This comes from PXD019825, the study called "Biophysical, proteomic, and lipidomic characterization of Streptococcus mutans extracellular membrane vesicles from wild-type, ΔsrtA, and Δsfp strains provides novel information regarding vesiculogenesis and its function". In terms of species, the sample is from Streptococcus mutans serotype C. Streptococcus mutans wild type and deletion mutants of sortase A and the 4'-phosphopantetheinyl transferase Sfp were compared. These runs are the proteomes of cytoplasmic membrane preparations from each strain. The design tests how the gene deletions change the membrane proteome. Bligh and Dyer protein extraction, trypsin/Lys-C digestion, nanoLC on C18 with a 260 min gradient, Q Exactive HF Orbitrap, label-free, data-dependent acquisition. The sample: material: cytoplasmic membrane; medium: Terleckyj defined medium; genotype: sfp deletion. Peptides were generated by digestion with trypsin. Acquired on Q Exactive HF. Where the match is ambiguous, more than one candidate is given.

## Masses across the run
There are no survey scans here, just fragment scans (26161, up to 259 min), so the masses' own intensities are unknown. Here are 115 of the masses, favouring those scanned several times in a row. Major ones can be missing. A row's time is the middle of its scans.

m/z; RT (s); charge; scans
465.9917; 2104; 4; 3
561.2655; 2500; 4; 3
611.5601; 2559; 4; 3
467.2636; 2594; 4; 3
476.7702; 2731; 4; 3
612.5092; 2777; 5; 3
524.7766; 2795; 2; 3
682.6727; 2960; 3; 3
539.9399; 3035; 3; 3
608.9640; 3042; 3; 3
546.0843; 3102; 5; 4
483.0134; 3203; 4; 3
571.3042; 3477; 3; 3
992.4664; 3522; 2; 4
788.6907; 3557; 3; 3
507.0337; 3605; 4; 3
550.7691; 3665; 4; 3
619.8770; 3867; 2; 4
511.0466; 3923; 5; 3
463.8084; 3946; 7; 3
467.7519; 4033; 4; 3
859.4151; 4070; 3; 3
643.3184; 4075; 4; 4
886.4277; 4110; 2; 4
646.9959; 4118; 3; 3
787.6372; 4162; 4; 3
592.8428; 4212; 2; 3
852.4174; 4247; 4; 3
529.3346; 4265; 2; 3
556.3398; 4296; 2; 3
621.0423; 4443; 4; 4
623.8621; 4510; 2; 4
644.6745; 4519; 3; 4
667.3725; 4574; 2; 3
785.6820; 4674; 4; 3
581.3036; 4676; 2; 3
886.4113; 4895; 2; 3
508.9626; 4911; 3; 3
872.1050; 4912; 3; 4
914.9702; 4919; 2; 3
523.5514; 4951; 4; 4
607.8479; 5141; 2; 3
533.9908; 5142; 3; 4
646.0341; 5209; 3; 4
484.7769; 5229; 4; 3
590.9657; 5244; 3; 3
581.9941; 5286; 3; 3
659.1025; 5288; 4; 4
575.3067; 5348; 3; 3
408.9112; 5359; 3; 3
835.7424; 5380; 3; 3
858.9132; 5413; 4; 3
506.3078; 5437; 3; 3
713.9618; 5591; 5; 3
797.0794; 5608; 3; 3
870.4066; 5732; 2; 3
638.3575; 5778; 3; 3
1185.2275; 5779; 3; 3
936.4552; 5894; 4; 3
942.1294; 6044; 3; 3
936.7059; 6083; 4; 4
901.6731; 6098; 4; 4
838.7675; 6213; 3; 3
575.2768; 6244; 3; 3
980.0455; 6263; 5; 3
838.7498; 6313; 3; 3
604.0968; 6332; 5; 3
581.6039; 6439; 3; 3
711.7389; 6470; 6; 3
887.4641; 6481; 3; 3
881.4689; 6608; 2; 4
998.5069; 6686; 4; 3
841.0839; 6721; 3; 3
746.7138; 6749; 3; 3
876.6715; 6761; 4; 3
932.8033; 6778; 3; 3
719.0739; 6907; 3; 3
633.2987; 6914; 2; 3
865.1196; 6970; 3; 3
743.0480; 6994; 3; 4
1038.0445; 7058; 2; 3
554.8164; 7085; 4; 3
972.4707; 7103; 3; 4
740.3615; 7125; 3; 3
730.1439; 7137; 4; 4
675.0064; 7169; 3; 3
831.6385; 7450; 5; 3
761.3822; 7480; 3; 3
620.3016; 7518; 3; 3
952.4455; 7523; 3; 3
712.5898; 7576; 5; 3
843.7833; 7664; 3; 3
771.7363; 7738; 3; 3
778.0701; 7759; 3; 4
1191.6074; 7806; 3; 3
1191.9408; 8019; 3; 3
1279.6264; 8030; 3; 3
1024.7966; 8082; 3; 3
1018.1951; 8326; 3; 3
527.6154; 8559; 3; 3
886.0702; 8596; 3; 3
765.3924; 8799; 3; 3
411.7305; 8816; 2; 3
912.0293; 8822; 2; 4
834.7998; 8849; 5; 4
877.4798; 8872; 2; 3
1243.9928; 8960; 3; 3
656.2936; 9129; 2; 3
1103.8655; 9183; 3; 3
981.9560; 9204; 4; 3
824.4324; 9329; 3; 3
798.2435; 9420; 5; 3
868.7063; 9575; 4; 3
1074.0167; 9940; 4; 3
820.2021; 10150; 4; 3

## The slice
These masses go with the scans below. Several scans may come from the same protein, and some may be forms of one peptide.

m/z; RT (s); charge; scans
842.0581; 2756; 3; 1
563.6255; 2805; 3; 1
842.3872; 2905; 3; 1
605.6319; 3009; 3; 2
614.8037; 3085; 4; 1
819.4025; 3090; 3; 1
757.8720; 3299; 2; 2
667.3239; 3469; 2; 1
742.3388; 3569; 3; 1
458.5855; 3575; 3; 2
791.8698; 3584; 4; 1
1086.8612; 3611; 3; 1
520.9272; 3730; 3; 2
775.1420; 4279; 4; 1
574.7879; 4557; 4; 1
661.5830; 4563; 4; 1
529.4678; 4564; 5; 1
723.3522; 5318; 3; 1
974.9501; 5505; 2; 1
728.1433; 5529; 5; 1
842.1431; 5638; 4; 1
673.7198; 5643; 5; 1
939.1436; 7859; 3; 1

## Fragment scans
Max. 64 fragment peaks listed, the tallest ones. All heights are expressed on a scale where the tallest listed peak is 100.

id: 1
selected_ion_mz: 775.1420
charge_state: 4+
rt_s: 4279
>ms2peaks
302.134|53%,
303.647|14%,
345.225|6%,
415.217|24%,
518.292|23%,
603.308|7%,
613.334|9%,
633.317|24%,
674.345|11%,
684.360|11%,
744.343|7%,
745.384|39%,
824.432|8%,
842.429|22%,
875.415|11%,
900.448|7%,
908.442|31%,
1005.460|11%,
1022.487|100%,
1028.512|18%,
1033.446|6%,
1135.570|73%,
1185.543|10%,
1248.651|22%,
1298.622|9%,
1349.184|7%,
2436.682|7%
Top candidate: KADGQLATGWQTIDGKQLYFNQDGSQVK via the M+1 peak [85%]
Source protein: a variant or close relative of Glucan-binding protein A (gbpA, A0A060N4E7)
Fragment annotation:
ion	m/z
y5	518.292
b6	613.334
y6	633.317
b7	684.360
y7-NH3	744.343
b9-H2O	824.432
b9	842.429
y8	875.415
b25³⁺	908.442
y9-NH3	1005.460
y9	1022.487
b10	1028.512
y10	1185.543
y11	1298.622

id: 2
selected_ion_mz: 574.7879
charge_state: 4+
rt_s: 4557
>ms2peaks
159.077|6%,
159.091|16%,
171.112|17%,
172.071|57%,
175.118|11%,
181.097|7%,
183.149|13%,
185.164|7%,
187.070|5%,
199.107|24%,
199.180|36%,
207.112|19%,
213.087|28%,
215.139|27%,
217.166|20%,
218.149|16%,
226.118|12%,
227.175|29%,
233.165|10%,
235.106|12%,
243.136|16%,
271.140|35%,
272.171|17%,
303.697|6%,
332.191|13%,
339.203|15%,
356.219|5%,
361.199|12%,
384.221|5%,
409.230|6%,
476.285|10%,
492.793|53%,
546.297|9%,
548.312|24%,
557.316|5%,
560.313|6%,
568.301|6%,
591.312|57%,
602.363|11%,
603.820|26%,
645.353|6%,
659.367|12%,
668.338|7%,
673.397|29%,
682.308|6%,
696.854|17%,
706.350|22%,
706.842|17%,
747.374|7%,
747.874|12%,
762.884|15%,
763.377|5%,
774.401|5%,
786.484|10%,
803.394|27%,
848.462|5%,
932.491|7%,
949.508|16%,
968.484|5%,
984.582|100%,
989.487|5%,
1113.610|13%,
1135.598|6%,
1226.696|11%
Top candidate: KSFLDPDTGEAWTNRFVNAK [99%]
Source protein: Glucan-binding protein A (gbpA, A0A060N4E7)
Fragment annotation:
ion	m/z
imm. W	159.091
b2-NH3	199.107
y2	218.149
y3	332.191
b4	476.285
y9²⁺	568.301
b5	591.312
y10²⁺	603.820
y11²⁺	668.338
y12²⁺	696.854
y13²⁺	747.374
b7	803.394
y7	848.462
y8-NH3	932.491
y8	949.508
y9	1135.598
Apparently also in the isolation window: GNVILLEPTIAEAVKR (3+), giving b2 172.071, y1 175.118, b3 271.140, b4 384.221, y5 602.363, y6 673.397, y7 786.484, y9 984.582

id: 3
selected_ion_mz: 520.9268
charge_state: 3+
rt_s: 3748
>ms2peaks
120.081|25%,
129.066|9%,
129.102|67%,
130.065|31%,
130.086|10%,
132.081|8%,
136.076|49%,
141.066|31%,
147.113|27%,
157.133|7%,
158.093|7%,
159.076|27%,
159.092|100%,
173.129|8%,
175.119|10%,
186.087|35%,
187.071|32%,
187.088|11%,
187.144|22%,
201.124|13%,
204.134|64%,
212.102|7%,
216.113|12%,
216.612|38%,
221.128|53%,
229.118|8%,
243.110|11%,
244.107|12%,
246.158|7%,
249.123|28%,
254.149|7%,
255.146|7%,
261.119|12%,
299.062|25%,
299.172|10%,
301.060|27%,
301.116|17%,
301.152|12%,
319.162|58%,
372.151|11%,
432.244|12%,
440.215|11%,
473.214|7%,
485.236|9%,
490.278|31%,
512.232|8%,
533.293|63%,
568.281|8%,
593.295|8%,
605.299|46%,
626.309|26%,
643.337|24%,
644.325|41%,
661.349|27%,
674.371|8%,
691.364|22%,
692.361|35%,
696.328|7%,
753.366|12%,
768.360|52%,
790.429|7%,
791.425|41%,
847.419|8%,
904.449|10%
Top candidate: ADGQLATGWQTIDGK [99%]
Source protein: Glucan-binding protein A (gbpA, A0A060N4E7)
Fragment annotation:
ion	m/z
y1-H2O	129.102
y1-NH3	130.086
y1	147.113
a2	159.076
imm. W	159.092
b2	187.071
y2	204.134
int GQL	299.172
int DGQ	301.116
y3-H2O	301.152
y3	319.162
b4	372.151
y4	432.244
int TGWQ	473.214
b5	485.236
y5	533.293
y6-H2O	643.337
y6-NH3	644.325
y6	661.349
b8-H2O	696.328
y7	847.419
y8	904.449

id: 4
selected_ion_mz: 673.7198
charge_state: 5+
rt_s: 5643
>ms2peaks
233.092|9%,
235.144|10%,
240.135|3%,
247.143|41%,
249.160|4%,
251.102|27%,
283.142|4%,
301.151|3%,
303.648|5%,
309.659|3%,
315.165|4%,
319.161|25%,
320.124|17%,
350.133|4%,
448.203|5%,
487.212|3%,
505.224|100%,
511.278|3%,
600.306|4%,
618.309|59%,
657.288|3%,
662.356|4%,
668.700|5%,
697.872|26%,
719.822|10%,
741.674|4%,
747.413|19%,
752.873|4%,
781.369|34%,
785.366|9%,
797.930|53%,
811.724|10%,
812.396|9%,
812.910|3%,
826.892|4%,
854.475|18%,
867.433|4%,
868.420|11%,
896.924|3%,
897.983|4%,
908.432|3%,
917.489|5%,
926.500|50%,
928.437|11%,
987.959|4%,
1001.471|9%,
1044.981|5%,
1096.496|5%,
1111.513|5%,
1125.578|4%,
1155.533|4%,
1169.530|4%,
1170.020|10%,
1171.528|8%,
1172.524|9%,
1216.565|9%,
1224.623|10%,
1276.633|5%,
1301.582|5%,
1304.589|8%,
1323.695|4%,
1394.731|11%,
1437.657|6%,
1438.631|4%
Top candidate: FVYSSYADPLHYENIKHEGWFYLGEDGK [90%]
Source protein: Glucan-binding protein A (gbpA, A0A060N4E7)
Fragment annotation:
ion	m/z
int YS-H2O	233.092
b2	247.143
int YS	251.102
y3-H2O	301.151
y6²⁺	309.659
y3	319.161
int YAD	350.133
y4	448.203
y5-H2O	487.212
y5	505.224
y6	618.309
y7	781.369
y15²⁺	896.924
y8	928.437
y9-H2O	1096.496
y18²⁺	1111.513
y10	1171.528
y10 13C	1172.524
Apparently also in the isolation window: GLGSLTVAVVTRPFGFEGSK (3+), giving b4 315.165, y8 868.420, y12 1323.695, y13 1394.731

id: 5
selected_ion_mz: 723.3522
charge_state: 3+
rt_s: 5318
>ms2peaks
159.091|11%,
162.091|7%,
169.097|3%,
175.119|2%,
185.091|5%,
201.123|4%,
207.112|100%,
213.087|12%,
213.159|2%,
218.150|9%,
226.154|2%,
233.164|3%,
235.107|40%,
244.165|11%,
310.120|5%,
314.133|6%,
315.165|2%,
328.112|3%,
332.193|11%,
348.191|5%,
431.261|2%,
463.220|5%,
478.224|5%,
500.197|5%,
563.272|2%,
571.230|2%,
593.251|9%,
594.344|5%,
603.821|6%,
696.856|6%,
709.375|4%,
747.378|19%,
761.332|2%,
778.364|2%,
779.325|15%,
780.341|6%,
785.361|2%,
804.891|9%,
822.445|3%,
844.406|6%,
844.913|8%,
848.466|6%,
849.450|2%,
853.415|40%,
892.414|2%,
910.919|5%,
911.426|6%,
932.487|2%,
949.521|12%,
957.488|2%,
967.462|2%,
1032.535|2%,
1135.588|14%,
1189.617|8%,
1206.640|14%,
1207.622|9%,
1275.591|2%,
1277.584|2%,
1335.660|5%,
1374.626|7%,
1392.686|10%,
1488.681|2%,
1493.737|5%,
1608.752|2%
Compared with scan 2, the neutral mass is about 128.09 Da lighter. Recurring here: that scan's y2, y3, y7, y8, y9, y10²⁺, y12²⁺ and y13²⁺. Shifted by that mass: scan 2's b4 to 348.191 (b3 here), b5 to 463.220 (b4 here).
Top candidate: SFLDPDTGEAWTNRFVNAK [99%]
Source protein: Glucan-binding protein A (gbpA, A0A060N4E7)
Fragment annotation:
ion	m/z
imm. W	159.091
int DP-CO	185.091
y2-NH3	201.123
a2	207.112
int DP	213.087
y2	218.150
b2	235.107
int PDT	314.133
y3-NH3	315.165
int DPD	328.112
y3	332.193
b3	348.191
y4	431.261
b4	463.220
int PDTGE	500.197
int PDTGEA	571.230
y10²⁺	603.821
y12²⁺	696.856
y13²⁺	747.378
y14²⁺	804.891
y15-H2O²⁺	844.406
y15-NH3²⁺	844.913
y7	848.466
y15²⁺	853.415
y16²⁺	910.919
y16²⁺ 13C	911.426
y8-NH3	932.487
y8	949.521
y17²⁺	967.462
y9	1135.588
y10-NH3	1189.617
y10	1206.640
y11	1335.660
y12	1392.686
y13	1493.737
y14	1608.752

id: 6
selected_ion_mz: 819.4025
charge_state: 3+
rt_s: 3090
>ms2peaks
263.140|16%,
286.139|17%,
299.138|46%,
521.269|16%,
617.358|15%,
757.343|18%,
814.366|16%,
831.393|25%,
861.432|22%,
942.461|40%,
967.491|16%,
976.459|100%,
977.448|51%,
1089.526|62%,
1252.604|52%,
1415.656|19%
Top candidate: GDIAERDGKVYYLDEDSGQVVK [90%]
Source protein: Glucan-binding protein A (gbpA, A0A060N4E7)
Fragment annotation:
ion	m/z
int VY	263.140
b3	286.139
b10²⁺	521.269
y6	617.358
b7	757.343
b8	814.366
y8	861.432
b9	942.461
y9	976.459
y10	1089.526
y11	1252.604
y12	1415.656

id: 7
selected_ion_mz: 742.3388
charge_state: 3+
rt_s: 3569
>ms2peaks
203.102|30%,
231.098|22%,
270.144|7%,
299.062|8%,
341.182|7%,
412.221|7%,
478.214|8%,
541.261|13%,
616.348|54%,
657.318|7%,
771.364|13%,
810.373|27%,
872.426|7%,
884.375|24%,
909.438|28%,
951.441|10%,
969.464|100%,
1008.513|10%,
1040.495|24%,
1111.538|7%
Top candidate: TEPATAAENNDAAPTNSFFEK [90%]
Source protein: Glucan-binding protein A (gbpA, A0A060N4E7) (or a close relative)
Fragment annotation:
ion	m/z
a2	203.102
b2	231.098
int PAT	270.144
int PATA	341.182
int PATAAE	541.261
y5	657.318
b8	771.364
y7	872.426
y8-H2O	951.441
y8	969.464
y9	1040.495
y10	1111.538

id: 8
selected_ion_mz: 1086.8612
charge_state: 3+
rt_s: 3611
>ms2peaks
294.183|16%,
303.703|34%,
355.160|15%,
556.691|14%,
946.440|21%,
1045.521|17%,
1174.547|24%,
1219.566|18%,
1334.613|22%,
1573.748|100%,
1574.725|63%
Top candidate: LTATVQESSEQPITEAPAADSSVENNSANAVK [60%]
Source protein: Glucan-binding protein A (gbpA, A0A060N4E7), if the peptide is right
Fragment annotation:
ion	m/z
int EQP	355.160
y10	1045.521
b11	1174.547
y13	1334.613
y16	1573.748

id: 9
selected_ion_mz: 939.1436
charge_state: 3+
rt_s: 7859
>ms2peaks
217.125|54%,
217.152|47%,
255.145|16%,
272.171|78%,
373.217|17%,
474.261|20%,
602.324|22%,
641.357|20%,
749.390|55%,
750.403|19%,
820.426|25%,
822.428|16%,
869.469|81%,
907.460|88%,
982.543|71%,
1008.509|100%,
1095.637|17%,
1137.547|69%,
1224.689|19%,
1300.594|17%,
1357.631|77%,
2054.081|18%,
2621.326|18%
Top candidate: KNVAEVLDILESFGYETSAFQTTPR [99%]
Source protein: Diacylglycerol kinase (IGS65_001005, A0AAX1K3L6)
Fragment annotation:
ion	m/z
y2-NH3	255.145
y2	272.171
y3	373.217
y4	474.261
y5	602.324
b6	641.357
y6	749.390
y7	820.426
b8	869.469
y8	907.460
b9	982.543
y9	1008.509
b10	1095.637
y10	1137.547
b11	1224.689
y12	1357.631

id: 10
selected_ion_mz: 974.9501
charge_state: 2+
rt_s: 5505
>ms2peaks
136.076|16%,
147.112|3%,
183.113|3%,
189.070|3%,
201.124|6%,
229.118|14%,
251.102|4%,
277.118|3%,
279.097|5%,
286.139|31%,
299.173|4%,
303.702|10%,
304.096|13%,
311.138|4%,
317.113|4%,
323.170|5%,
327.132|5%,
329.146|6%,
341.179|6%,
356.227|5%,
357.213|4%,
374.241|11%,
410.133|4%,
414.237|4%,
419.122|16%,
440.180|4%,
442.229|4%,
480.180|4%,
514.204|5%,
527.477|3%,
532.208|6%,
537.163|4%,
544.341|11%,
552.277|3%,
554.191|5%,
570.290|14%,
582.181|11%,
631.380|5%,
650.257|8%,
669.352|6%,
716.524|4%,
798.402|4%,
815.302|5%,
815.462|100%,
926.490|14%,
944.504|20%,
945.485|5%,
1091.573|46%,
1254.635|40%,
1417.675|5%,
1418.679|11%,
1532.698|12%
Top candidate: IDGMDYYFEPSSGIQVK [99%]
Source protein: Glucan-binding protein A (gbpA, A0A060N4E7)
Fragment annotation:
ion	m/z
imm. Y	136.076
y1	147.112
int GM	189.070
a2	201.124
b2	229.118
int DY-CO	251.102
int FE	277.118
int DY	279.097
b3	286.139
int GIQ	299.173
int DGM	304.096
int YF	311.138
int YY	327.132
int PSSG	329.146
y3-H2O	356.227
y3-NH3	357.213
y3	374.241
int DGMD	419.122
int YFE	440.180
int PSSGI	442.229
b5	532.208
y5	544.341
int PSSGIQ	570.290
y6	631.380
y8	815.462
y9-H2O	926.490
y9	944.504
y10	1091.573
y11	1254.635

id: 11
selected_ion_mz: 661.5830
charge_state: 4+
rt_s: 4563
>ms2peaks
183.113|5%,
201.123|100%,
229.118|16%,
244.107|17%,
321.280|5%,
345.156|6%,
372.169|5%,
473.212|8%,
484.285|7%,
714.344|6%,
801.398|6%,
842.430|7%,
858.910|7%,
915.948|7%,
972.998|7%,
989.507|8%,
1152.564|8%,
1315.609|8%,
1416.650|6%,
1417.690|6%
Top candidate: DLTGWQIIDGKTYYFKDDHSIK [90%]
Source protein: Glucan-binding protein A (gbpA, A0A060N4E7)
Fragment annotation:
ion	m/z
a2	201.123
b2	229.118
int GW	244.107
int TGW	345.156
int TGWQ	473.212
y4	484.285
y6	714.344
y13²⁺	801.398
y7	842.430
y14²⁺	858.910
y8	989.507
y9	1152.564
y10	1315.609

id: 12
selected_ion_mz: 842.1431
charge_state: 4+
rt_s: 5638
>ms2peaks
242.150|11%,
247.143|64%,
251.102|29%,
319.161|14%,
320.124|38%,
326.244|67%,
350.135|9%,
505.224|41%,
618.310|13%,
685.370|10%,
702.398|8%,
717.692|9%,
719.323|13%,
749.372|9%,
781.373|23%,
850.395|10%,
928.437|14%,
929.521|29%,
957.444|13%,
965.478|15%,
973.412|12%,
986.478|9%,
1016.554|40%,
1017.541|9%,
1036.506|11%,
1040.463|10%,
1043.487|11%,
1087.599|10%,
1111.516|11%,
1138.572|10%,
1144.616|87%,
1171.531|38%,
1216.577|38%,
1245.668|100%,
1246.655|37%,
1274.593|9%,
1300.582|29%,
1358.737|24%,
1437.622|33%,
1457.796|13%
Top candidate: FVYSSYADPLHYENIKHEGWFYLGEDGK via the M+1 peak [75%] / FVYSSYADPLHYEN(+0.98)IKHEGWFYLGEDGK [5%]
A deamidated peptide is hard to tell from a heavier isotope of the unmodified one.
Source protein: Glucan-binding protein A (gbpA, A0A060N4E7)
Fragment annotation under the best match:
ion	m/z
b2	247.143
y3	319.161
int YAD	350.135
y5	505.224
y6	618.310
y12²⁺	719.323
y7	781.373
y8	928.437
y18²⁺	1111.516
y10	1171.531
y20²⁺	1216.577
y11	1300.582
y12	1437.622

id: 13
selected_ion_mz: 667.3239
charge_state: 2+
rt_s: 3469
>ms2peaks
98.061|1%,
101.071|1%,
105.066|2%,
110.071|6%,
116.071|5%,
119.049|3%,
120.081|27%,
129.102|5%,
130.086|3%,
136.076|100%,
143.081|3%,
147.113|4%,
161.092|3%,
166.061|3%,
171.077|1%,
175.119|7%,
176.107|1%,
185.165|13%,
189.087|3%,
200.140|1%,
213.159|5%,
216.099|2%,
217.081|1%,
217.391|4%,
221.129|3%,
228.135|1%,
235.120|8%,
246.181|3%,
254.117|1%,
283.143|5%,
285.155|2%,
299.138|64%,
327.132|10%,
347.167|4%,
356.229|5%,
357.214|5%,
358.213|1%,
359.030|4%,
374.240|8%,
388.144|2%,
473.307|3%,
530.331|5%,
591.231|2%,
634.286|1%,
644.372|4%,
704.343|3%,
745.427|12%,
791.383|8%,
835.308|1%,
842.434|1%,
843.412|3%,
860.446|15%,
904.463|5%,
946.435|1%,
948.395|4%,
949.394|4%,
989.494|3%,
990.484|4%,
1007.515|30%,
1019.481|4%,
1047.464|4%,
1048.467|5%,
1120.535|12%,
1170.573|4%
Top candidate: YYFDTNGVQVK [99%]
Source protein: Glucan-binding protein A (gbpA, A0A060N4E7)
Fragment annotation:
ion	m/z
imm. Q	101.071
imm. F	120.081
y1-H2O	129.102
y1-NH3	130.086
imm. Y	136.076
y1	147.113
int DT-CO	189.087
int VQ-CO	200.140
int TN	216.099
int DT	217.081
int VQ	228.135
y2	246.181
int GVQ	285.155
a2	299.138
b2	327.132
y3-H2O	356.229
y3-NH3	357.214
y3	374.240
int DTNG	388.144
y4	473.307
y5	530.331
y6	644.372
y7	745.427
y8-H2O	842.434
y8-NH3	843.412
y8	860.446
y9-H2O	989.494
y9-NH3	990.484
y9	1007.515
y10	1170.573

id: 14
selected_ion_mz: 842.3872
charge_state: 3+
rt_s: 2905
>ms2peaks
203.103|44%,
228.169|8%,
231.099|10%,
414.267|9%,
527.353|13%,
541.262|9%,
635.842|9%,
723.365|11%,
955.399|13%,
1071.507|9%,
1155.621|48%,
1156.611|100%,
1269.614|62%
Top candidate: TEPATAAENNDAAPTNSFFEKDGK [60%]
Source protein: Glucan-binding protein A (gbpA, A0A060N4E7) (or a close relative), if the peptide is right
Fragment annotation:
ion	m/z
a2	203.103
b2	231.099
int PATAAE	541.262
y6	723.365
y9	1071.507
y11	1269.614

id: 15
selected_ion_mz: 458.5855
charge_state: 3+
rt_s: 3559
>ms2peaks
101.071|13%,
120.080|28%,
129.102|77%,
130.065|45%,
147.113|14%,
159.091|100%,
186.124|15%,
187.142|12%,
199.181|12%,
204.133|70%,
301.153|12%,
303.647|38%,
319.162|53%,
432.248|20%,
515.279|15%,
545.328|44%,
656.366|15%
Top candidate: KDLTGWQIIDGK [99%]
Source protein: Glucan-binding protein A (gbpA, A0A060N4E7)
Fragment annotation:
ion	m/z
imm. Q	101.071
y1-H2O	129.102
y1	147.113
imm. W	159.091
y2-H2O	186.124
y2	204.133
y3-H2O	301.153
y3	319.162
y4	432.248
b5	515.279
y5	545.328
y6-NH3	656.366

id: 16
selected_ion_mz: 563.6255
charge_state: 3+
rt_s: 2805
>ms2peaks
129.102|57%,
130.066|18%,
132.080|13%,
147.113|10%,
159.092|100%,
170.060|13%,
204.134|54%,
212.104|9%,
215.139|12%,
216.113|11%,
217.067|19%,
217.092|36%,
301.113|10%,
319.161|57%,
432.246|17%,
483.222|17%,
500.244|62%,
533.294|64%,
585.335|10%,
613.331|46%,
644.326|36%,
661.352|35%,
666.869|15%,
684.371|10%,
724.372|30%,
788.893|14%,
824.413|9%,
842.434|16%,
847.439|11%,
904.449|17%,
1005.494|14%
Compared with scan 3, the neutral mass is about 128.10 Da heavier. Shared peaks include that scan's y1, y2, y3, y4, y5, y6, y7 and y8. Shifted by that mass: that scan's b4 to 500.244 (b5 here), b5 to 613.331 (b6 here).
Top candidate: KADGQLATGWQTIDGK [99%]
Source protein: Glucan-binding protein A (gbpA, A0A060N4E7)
Fragment annotation:
ion	m/z
y1-H2O	129.102
y1	147.113
imm. W	159.092
y2	204.134
int TI	215.139
int DGQ	301.113
y3	319.161
y4	432.246
b5-NH3	483.222
b5	500.244
y5	533.294
a6	585.335
b6	613.331
y6-NH3	644.326
y6	661.352
b7	684.371
b9	842.434
y7	847.439
y8	904.449
y9	1005.494

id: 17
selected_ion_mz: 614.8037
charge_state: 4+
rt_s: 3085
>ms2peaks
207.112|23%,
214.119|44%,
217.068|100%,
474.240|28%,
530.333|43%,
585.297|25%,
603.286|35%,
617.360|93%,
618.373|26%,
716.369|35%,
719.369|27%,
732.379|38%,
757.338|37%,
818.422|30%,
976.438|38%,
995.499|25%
Top candidate: GDIAERDGKVYYLDEDSGQVVK [60%]
Source protein: Glucan-binding protein A (gbpA, A0A060N4E7), if the peptide is right
Fragment annotation:
ion	m/z
y5	530.333
y6	617.360
y7	732.379
b7	757.338

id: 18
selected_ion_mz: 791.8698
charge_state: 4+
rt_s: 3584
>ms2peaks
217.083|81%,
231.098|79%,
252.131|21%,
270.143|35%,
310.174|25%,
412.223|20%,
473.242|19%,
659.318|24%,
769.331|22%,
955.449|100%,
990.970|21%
Top candidate: TEPATAAENNNAAPTNSFFEKDGKWYYK [60%]
Source protein: Glucan-binding protein A (gbpA, A0A060N4E7), if the peptide is right
Fragment annotation:
ion	m/z
b2	231.098
int PAT-H2O	252.131
int PAT	270.143
y2	310.174
y3	473.242
y4	659.318
y15²⁺	955.449
y16²⁺	990.970

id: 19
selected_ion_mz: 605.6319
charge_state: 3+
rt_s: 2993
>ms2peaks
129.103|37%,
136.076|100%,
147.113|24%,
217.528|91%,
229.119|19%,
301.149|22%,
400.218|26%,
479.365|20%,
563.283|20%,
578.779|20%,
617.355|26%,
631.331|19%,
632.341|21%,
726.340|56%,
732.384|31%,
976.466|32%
Compared with scan 6, the neutral mass is about 641.31 Da lighter. Recurring here: scan 6's y6 and y9. Moved by the same mass: that scan's b9 to 301.149 (b3 here).
Top candidate: DGKVYYLDEDSGQVVK [99%]
Source protein: Glucan-binding protein A (gbpA, A0A060N4E7)
Fragment annotation:
ion	m/z
y1-H2O	129.103
imm. Y	136.076
y1	147.113
int LD	229.119
b3	301.149
b4	400.218
b5	563.283
y6	617.355
b6	726.340
y7	732.384
y9	976.466

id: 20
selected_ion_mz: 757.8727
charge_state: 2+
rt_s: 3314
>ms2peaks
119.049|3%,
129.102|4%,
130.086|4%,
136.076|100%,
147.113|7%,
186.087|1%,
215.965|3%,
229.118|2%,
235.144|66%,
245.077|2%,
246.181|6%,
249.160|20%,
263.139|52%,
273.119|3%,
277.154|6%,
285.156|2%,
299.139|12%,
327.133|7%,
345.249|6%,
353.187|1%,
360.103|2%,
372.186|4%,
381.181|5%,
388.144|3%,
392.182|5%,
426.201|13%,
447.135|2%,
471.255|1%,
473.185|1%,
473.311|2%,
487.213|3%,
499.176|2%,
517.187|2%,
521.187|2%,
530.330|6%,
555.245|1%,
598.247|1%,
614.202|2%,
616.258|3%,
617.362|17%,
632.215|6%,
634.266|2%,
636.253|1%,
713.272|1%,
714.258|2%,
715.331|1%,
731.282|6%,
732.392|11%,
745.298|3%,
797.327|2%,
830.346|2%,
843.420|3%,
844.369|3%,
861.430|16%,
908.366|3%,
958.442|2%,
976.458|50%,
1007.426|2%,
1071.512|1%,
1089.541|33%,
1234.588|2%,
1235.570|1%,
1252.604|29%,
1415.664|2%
Compared with scan 19, the neutral mass is about 300.14 Da lighter. The peaks in common include scan 19's y1, y6, y7 and y9. Shifted by that mass: that scan's b5 to 263.139 (b2 here), b6 to 426.201 (b3 here).
Top candidate: VYYLDEDSGQVVK [99%]
Source protein: Glucan-binding protein A (gbpA, A0A060N4E7)
Fragment annotation:
ion	m/z
y1-H2O	129.102
y1-NH3	130.086
imm. Y	136.076
y1	147.113
int GQ	186.087
int LD	229.118
a2	235.144
int DE	245.077
y2	246.181
int YL-CO	249.160
b2	263.139
int SGQ	273.119
int YL	277.154
int GQV	285.156
int YY-CO	299.139
int YY	327.133
y3	345.249
int DED	360.103
int SGQV	372.186
int DSGQ	388.144
int YLD	392.182
b3	426.201
int DEDS	447.135
int LDED	473.185
y4	473.311
y5	530.330
int YYLD	555.245
y6	617.362
y7	732.392
y8-H2O	843.420
y8	861.430
y9-H2O	958.442
y9	976.458
y10	1089.541
y11-H2O	1234.588
y11-NH3	1235.570
y11	1252.604
y12	1415.664

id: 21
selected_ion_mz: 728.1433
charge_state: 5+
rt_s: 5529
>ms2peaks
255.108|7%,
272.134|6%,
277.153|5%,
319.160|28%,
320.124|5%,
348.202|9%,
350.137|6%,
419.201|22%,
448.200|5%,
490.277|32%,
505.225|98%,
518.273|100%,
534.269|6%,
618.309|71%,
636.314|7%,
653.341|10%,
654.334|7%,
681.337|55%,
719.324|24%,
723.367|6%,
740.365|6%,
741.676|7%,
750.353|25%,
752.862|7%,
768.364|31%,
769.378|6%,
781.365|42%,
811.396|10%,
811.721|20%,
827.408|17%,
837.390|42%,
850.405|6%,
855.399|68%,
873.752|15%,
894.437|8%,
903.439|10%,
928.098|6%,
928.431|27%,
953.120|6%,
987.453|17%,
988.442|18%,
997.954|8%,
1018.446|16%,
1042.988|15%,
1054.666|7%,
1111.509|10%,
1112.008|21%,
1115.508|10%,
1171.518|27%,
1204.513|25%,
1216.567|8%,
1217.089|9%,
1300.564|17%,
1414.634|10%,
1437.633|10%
Top candidate: DRFVYSSYADPLHYENIKHEGWFYLGEDGK via the M+1 peak [95%]
Source protein: Glucan-binding protein A (gbpA, A0A060N4E7)
Fragment annotation:
ion	m/z
b2-NH3	255.108
b2	272.134
int YL	277.153
y3	319.160
int PLH	348.202
b3	419.201
y4	448.200
a4	490.277
y5	505.225
b4	518.273
y6	618.309
a5	653.341
b5	681.337
y12²⁺	719.324
a6	740.365
b6-H2O	750.353
b6	768.364
y7	781.365
y20³⁺	811.396
b7-H2O	837.390
b7	855.399
b22³⁺	903.439
y8	928.431
b8	1018.446
y17²⁺	1042.988
y18²⁺	1111.509
y18²⁺ 13C	1112.008
b10	1204.513
y20²⁺	1216.567
y11	1300.564
y12	1437.633

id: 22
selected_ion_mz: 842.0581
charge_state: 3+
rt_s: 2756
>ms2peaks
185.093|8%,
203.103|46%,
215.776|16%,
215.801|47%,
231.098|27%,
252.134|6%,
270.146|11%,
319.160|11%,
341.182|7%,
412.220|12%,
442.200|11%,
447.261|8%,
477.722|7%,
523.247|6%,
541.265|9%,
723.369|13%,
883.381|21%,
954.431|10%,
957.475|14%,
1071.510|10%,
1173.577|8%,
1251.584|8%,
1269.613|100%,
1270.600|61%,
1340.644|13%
Top candidate: TEPATAAENNNAAPTNSFFEKDGK [90%]
Source protein: Glucan-binding protein A (gbpA, A0A060N4E7)
Fragment annotation:
ion	m/z
a2	203.103
b2	231.098
int PAT-H2O	252.134
int PAT	270.146
y3	319.160
int PATA	341.182
int PATAA	412.220
y4	447.261
int PATAAE	541.265
y6	723.369
y8	957.475
y9	1071.510
y11-H2O	1251.584
y11	1269.613
y12	1340.644

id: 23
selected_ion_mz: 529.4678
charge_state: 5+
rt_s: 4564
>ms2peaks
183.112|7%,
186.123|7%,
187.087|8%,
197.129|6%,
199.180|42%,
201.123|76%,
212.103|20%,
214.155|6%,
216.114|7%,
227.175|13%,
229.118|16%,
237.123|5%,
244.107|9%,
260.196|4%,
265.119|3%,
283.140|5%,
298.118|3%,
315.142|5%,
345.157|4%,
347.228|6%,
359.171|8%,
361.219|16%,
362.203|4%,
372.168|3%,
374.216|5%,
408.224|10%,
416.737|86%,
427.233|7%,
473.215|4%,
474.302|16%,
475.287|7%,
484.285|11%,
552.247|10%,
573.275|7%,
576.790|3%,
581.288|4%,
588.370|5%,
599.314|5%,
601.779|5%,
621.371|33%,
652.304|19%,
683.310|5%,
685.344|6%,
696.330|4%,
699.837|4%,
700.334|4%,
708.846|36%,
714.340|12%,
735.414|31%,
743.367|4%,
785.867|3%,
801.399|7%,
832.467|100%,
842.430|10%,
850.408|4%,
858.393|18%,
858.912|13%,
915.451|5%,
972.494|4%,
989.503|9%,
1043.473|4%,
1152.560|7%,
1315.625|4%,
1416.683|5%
Same neutral mass as scan 11, in a different charge state and at about the same time. The peaks in common include that scan's y4, y6, y7, y8, y9, y10, y13²⁺ and y14²⁺.
Top candidate: DLTGWQIIDGKTYYFKDDHSIK [99%]
Source protein: Glucan-binding protein A (gbpA, A0A060N4E7)
Fragment annotation:
ion	m/z
a2	201.123
b2	229.118
y2	260.196
int TGW	345.157
y3	347.228
int GWQ	372.168
int TGWQ	473.215
y4	484.285
b5	573.275
y9²⁺	576.790
y5	599.314
b6-H2O	683.310
y6-H2O	696.330
y11-H2O²⁺	699.837
y11-NH3²⁺	700.334
y11²⁺	708.846
y6	714.340
y13²⁺	801.399
y7	842.430
y14-NH3²⁺	850.408
y14²⁺	858.912
y15²⁺	915.451
y8-NH3	972.494
y8	989.503
y9	1152.560
y10	1315.625
y11	1416.683
Apparently also in the isolation window: LLPNFISVR (2+), giving b2 227.175, y3 361.219, y4 474.302, y5 621.371, y6 735.414, y7 832.467

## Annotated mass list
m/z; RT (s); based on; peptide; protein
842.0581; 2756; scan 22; TEPATAAENNNAAPTNSFFEKDGK; gbpA
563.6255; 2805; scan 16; KADGQLATGWQTIDGK; gbpA
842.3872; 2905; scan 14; TEPATAAENNDAAPTNSFFEKDGK (uncertain); gbpA (or a close relative), if the peptide is right
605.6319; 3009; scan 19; DGKVYYLDEDSGQVVK; gbpA
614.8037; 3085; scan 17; GDIAERDGKVYYLDEDSGQVVK (uncertain); gbpA, if the peptide is right
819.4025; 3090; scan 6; GDIAERDGKVYYLDEDSGQVVK; gbpA
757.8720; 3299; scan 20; VYYLDEDSGQVVK; gbpA
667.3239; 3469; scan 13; YYFDTNGVQVK; gbpA
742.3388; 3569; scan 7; TEPATAAENNDAAPTNSFFEK; gbpA (or a close relative)
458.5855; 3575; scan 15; KDLTGWQIIDGK; gbpA
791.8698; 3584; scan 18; TEPATAAENNNAAPTNSFFEKDGKWYYK (uncertain); gbpA, if the peptide is right
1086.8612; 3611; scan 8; LTATVQESSEQPITEAPAADSSVENNSANAVK (uncertain); gbpA, if the peptide is right
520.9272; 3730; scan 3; ADGQLATGWQTIDGK; gbpA
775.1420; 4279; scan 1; KADGQLATGWQTIDGKQLYFNQDGSQVK via the M+1 peak; a variant or close relative of gbpA
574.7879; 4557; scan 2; KSFLDPDTGEAWTNRFVNAK; gbpA
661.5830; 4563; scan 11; DLTGWQIIDGKTYYFKDDHSIK; gbpA
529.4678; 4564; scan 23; DLTGWQIIDGKTYYFKDDHSIK; gbpA
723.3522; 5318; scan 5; SFLDPDTGEAWTNRFVNAK; gbpA
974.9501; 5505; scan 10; IDGMDYYFEPSSGIQVK; gbpA
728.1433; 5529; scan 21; DRFVYSSYADPLHYENIKHEGWFYLGEDGK via the M+1 peak; gbpA
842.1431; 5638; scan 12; FVYSSYADPLHYENIKHEGWFYLGEDGK via the M+1 peak (uncertain); gbpA
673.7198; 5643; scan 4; FVYSSYADPLHYENIKHEGWFYLGEDGK; gbpA
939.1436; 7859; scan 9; KNVAEVLDILESFGYETSAFQTTPR; Diacylglycerol kinase (A0AAX1K3L6)

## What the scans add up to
- Scans 1, 2, 3, 4, 5, 6, 7, 10, 11, 12, 13, 15, 16, 19, 20, 21, 22 and 23: 16 peptides of Glucan-binding protein A (gbpA, A0A060N4E7) or of its close relatives. Scans 8, 14, 17 and 18 may belong here too.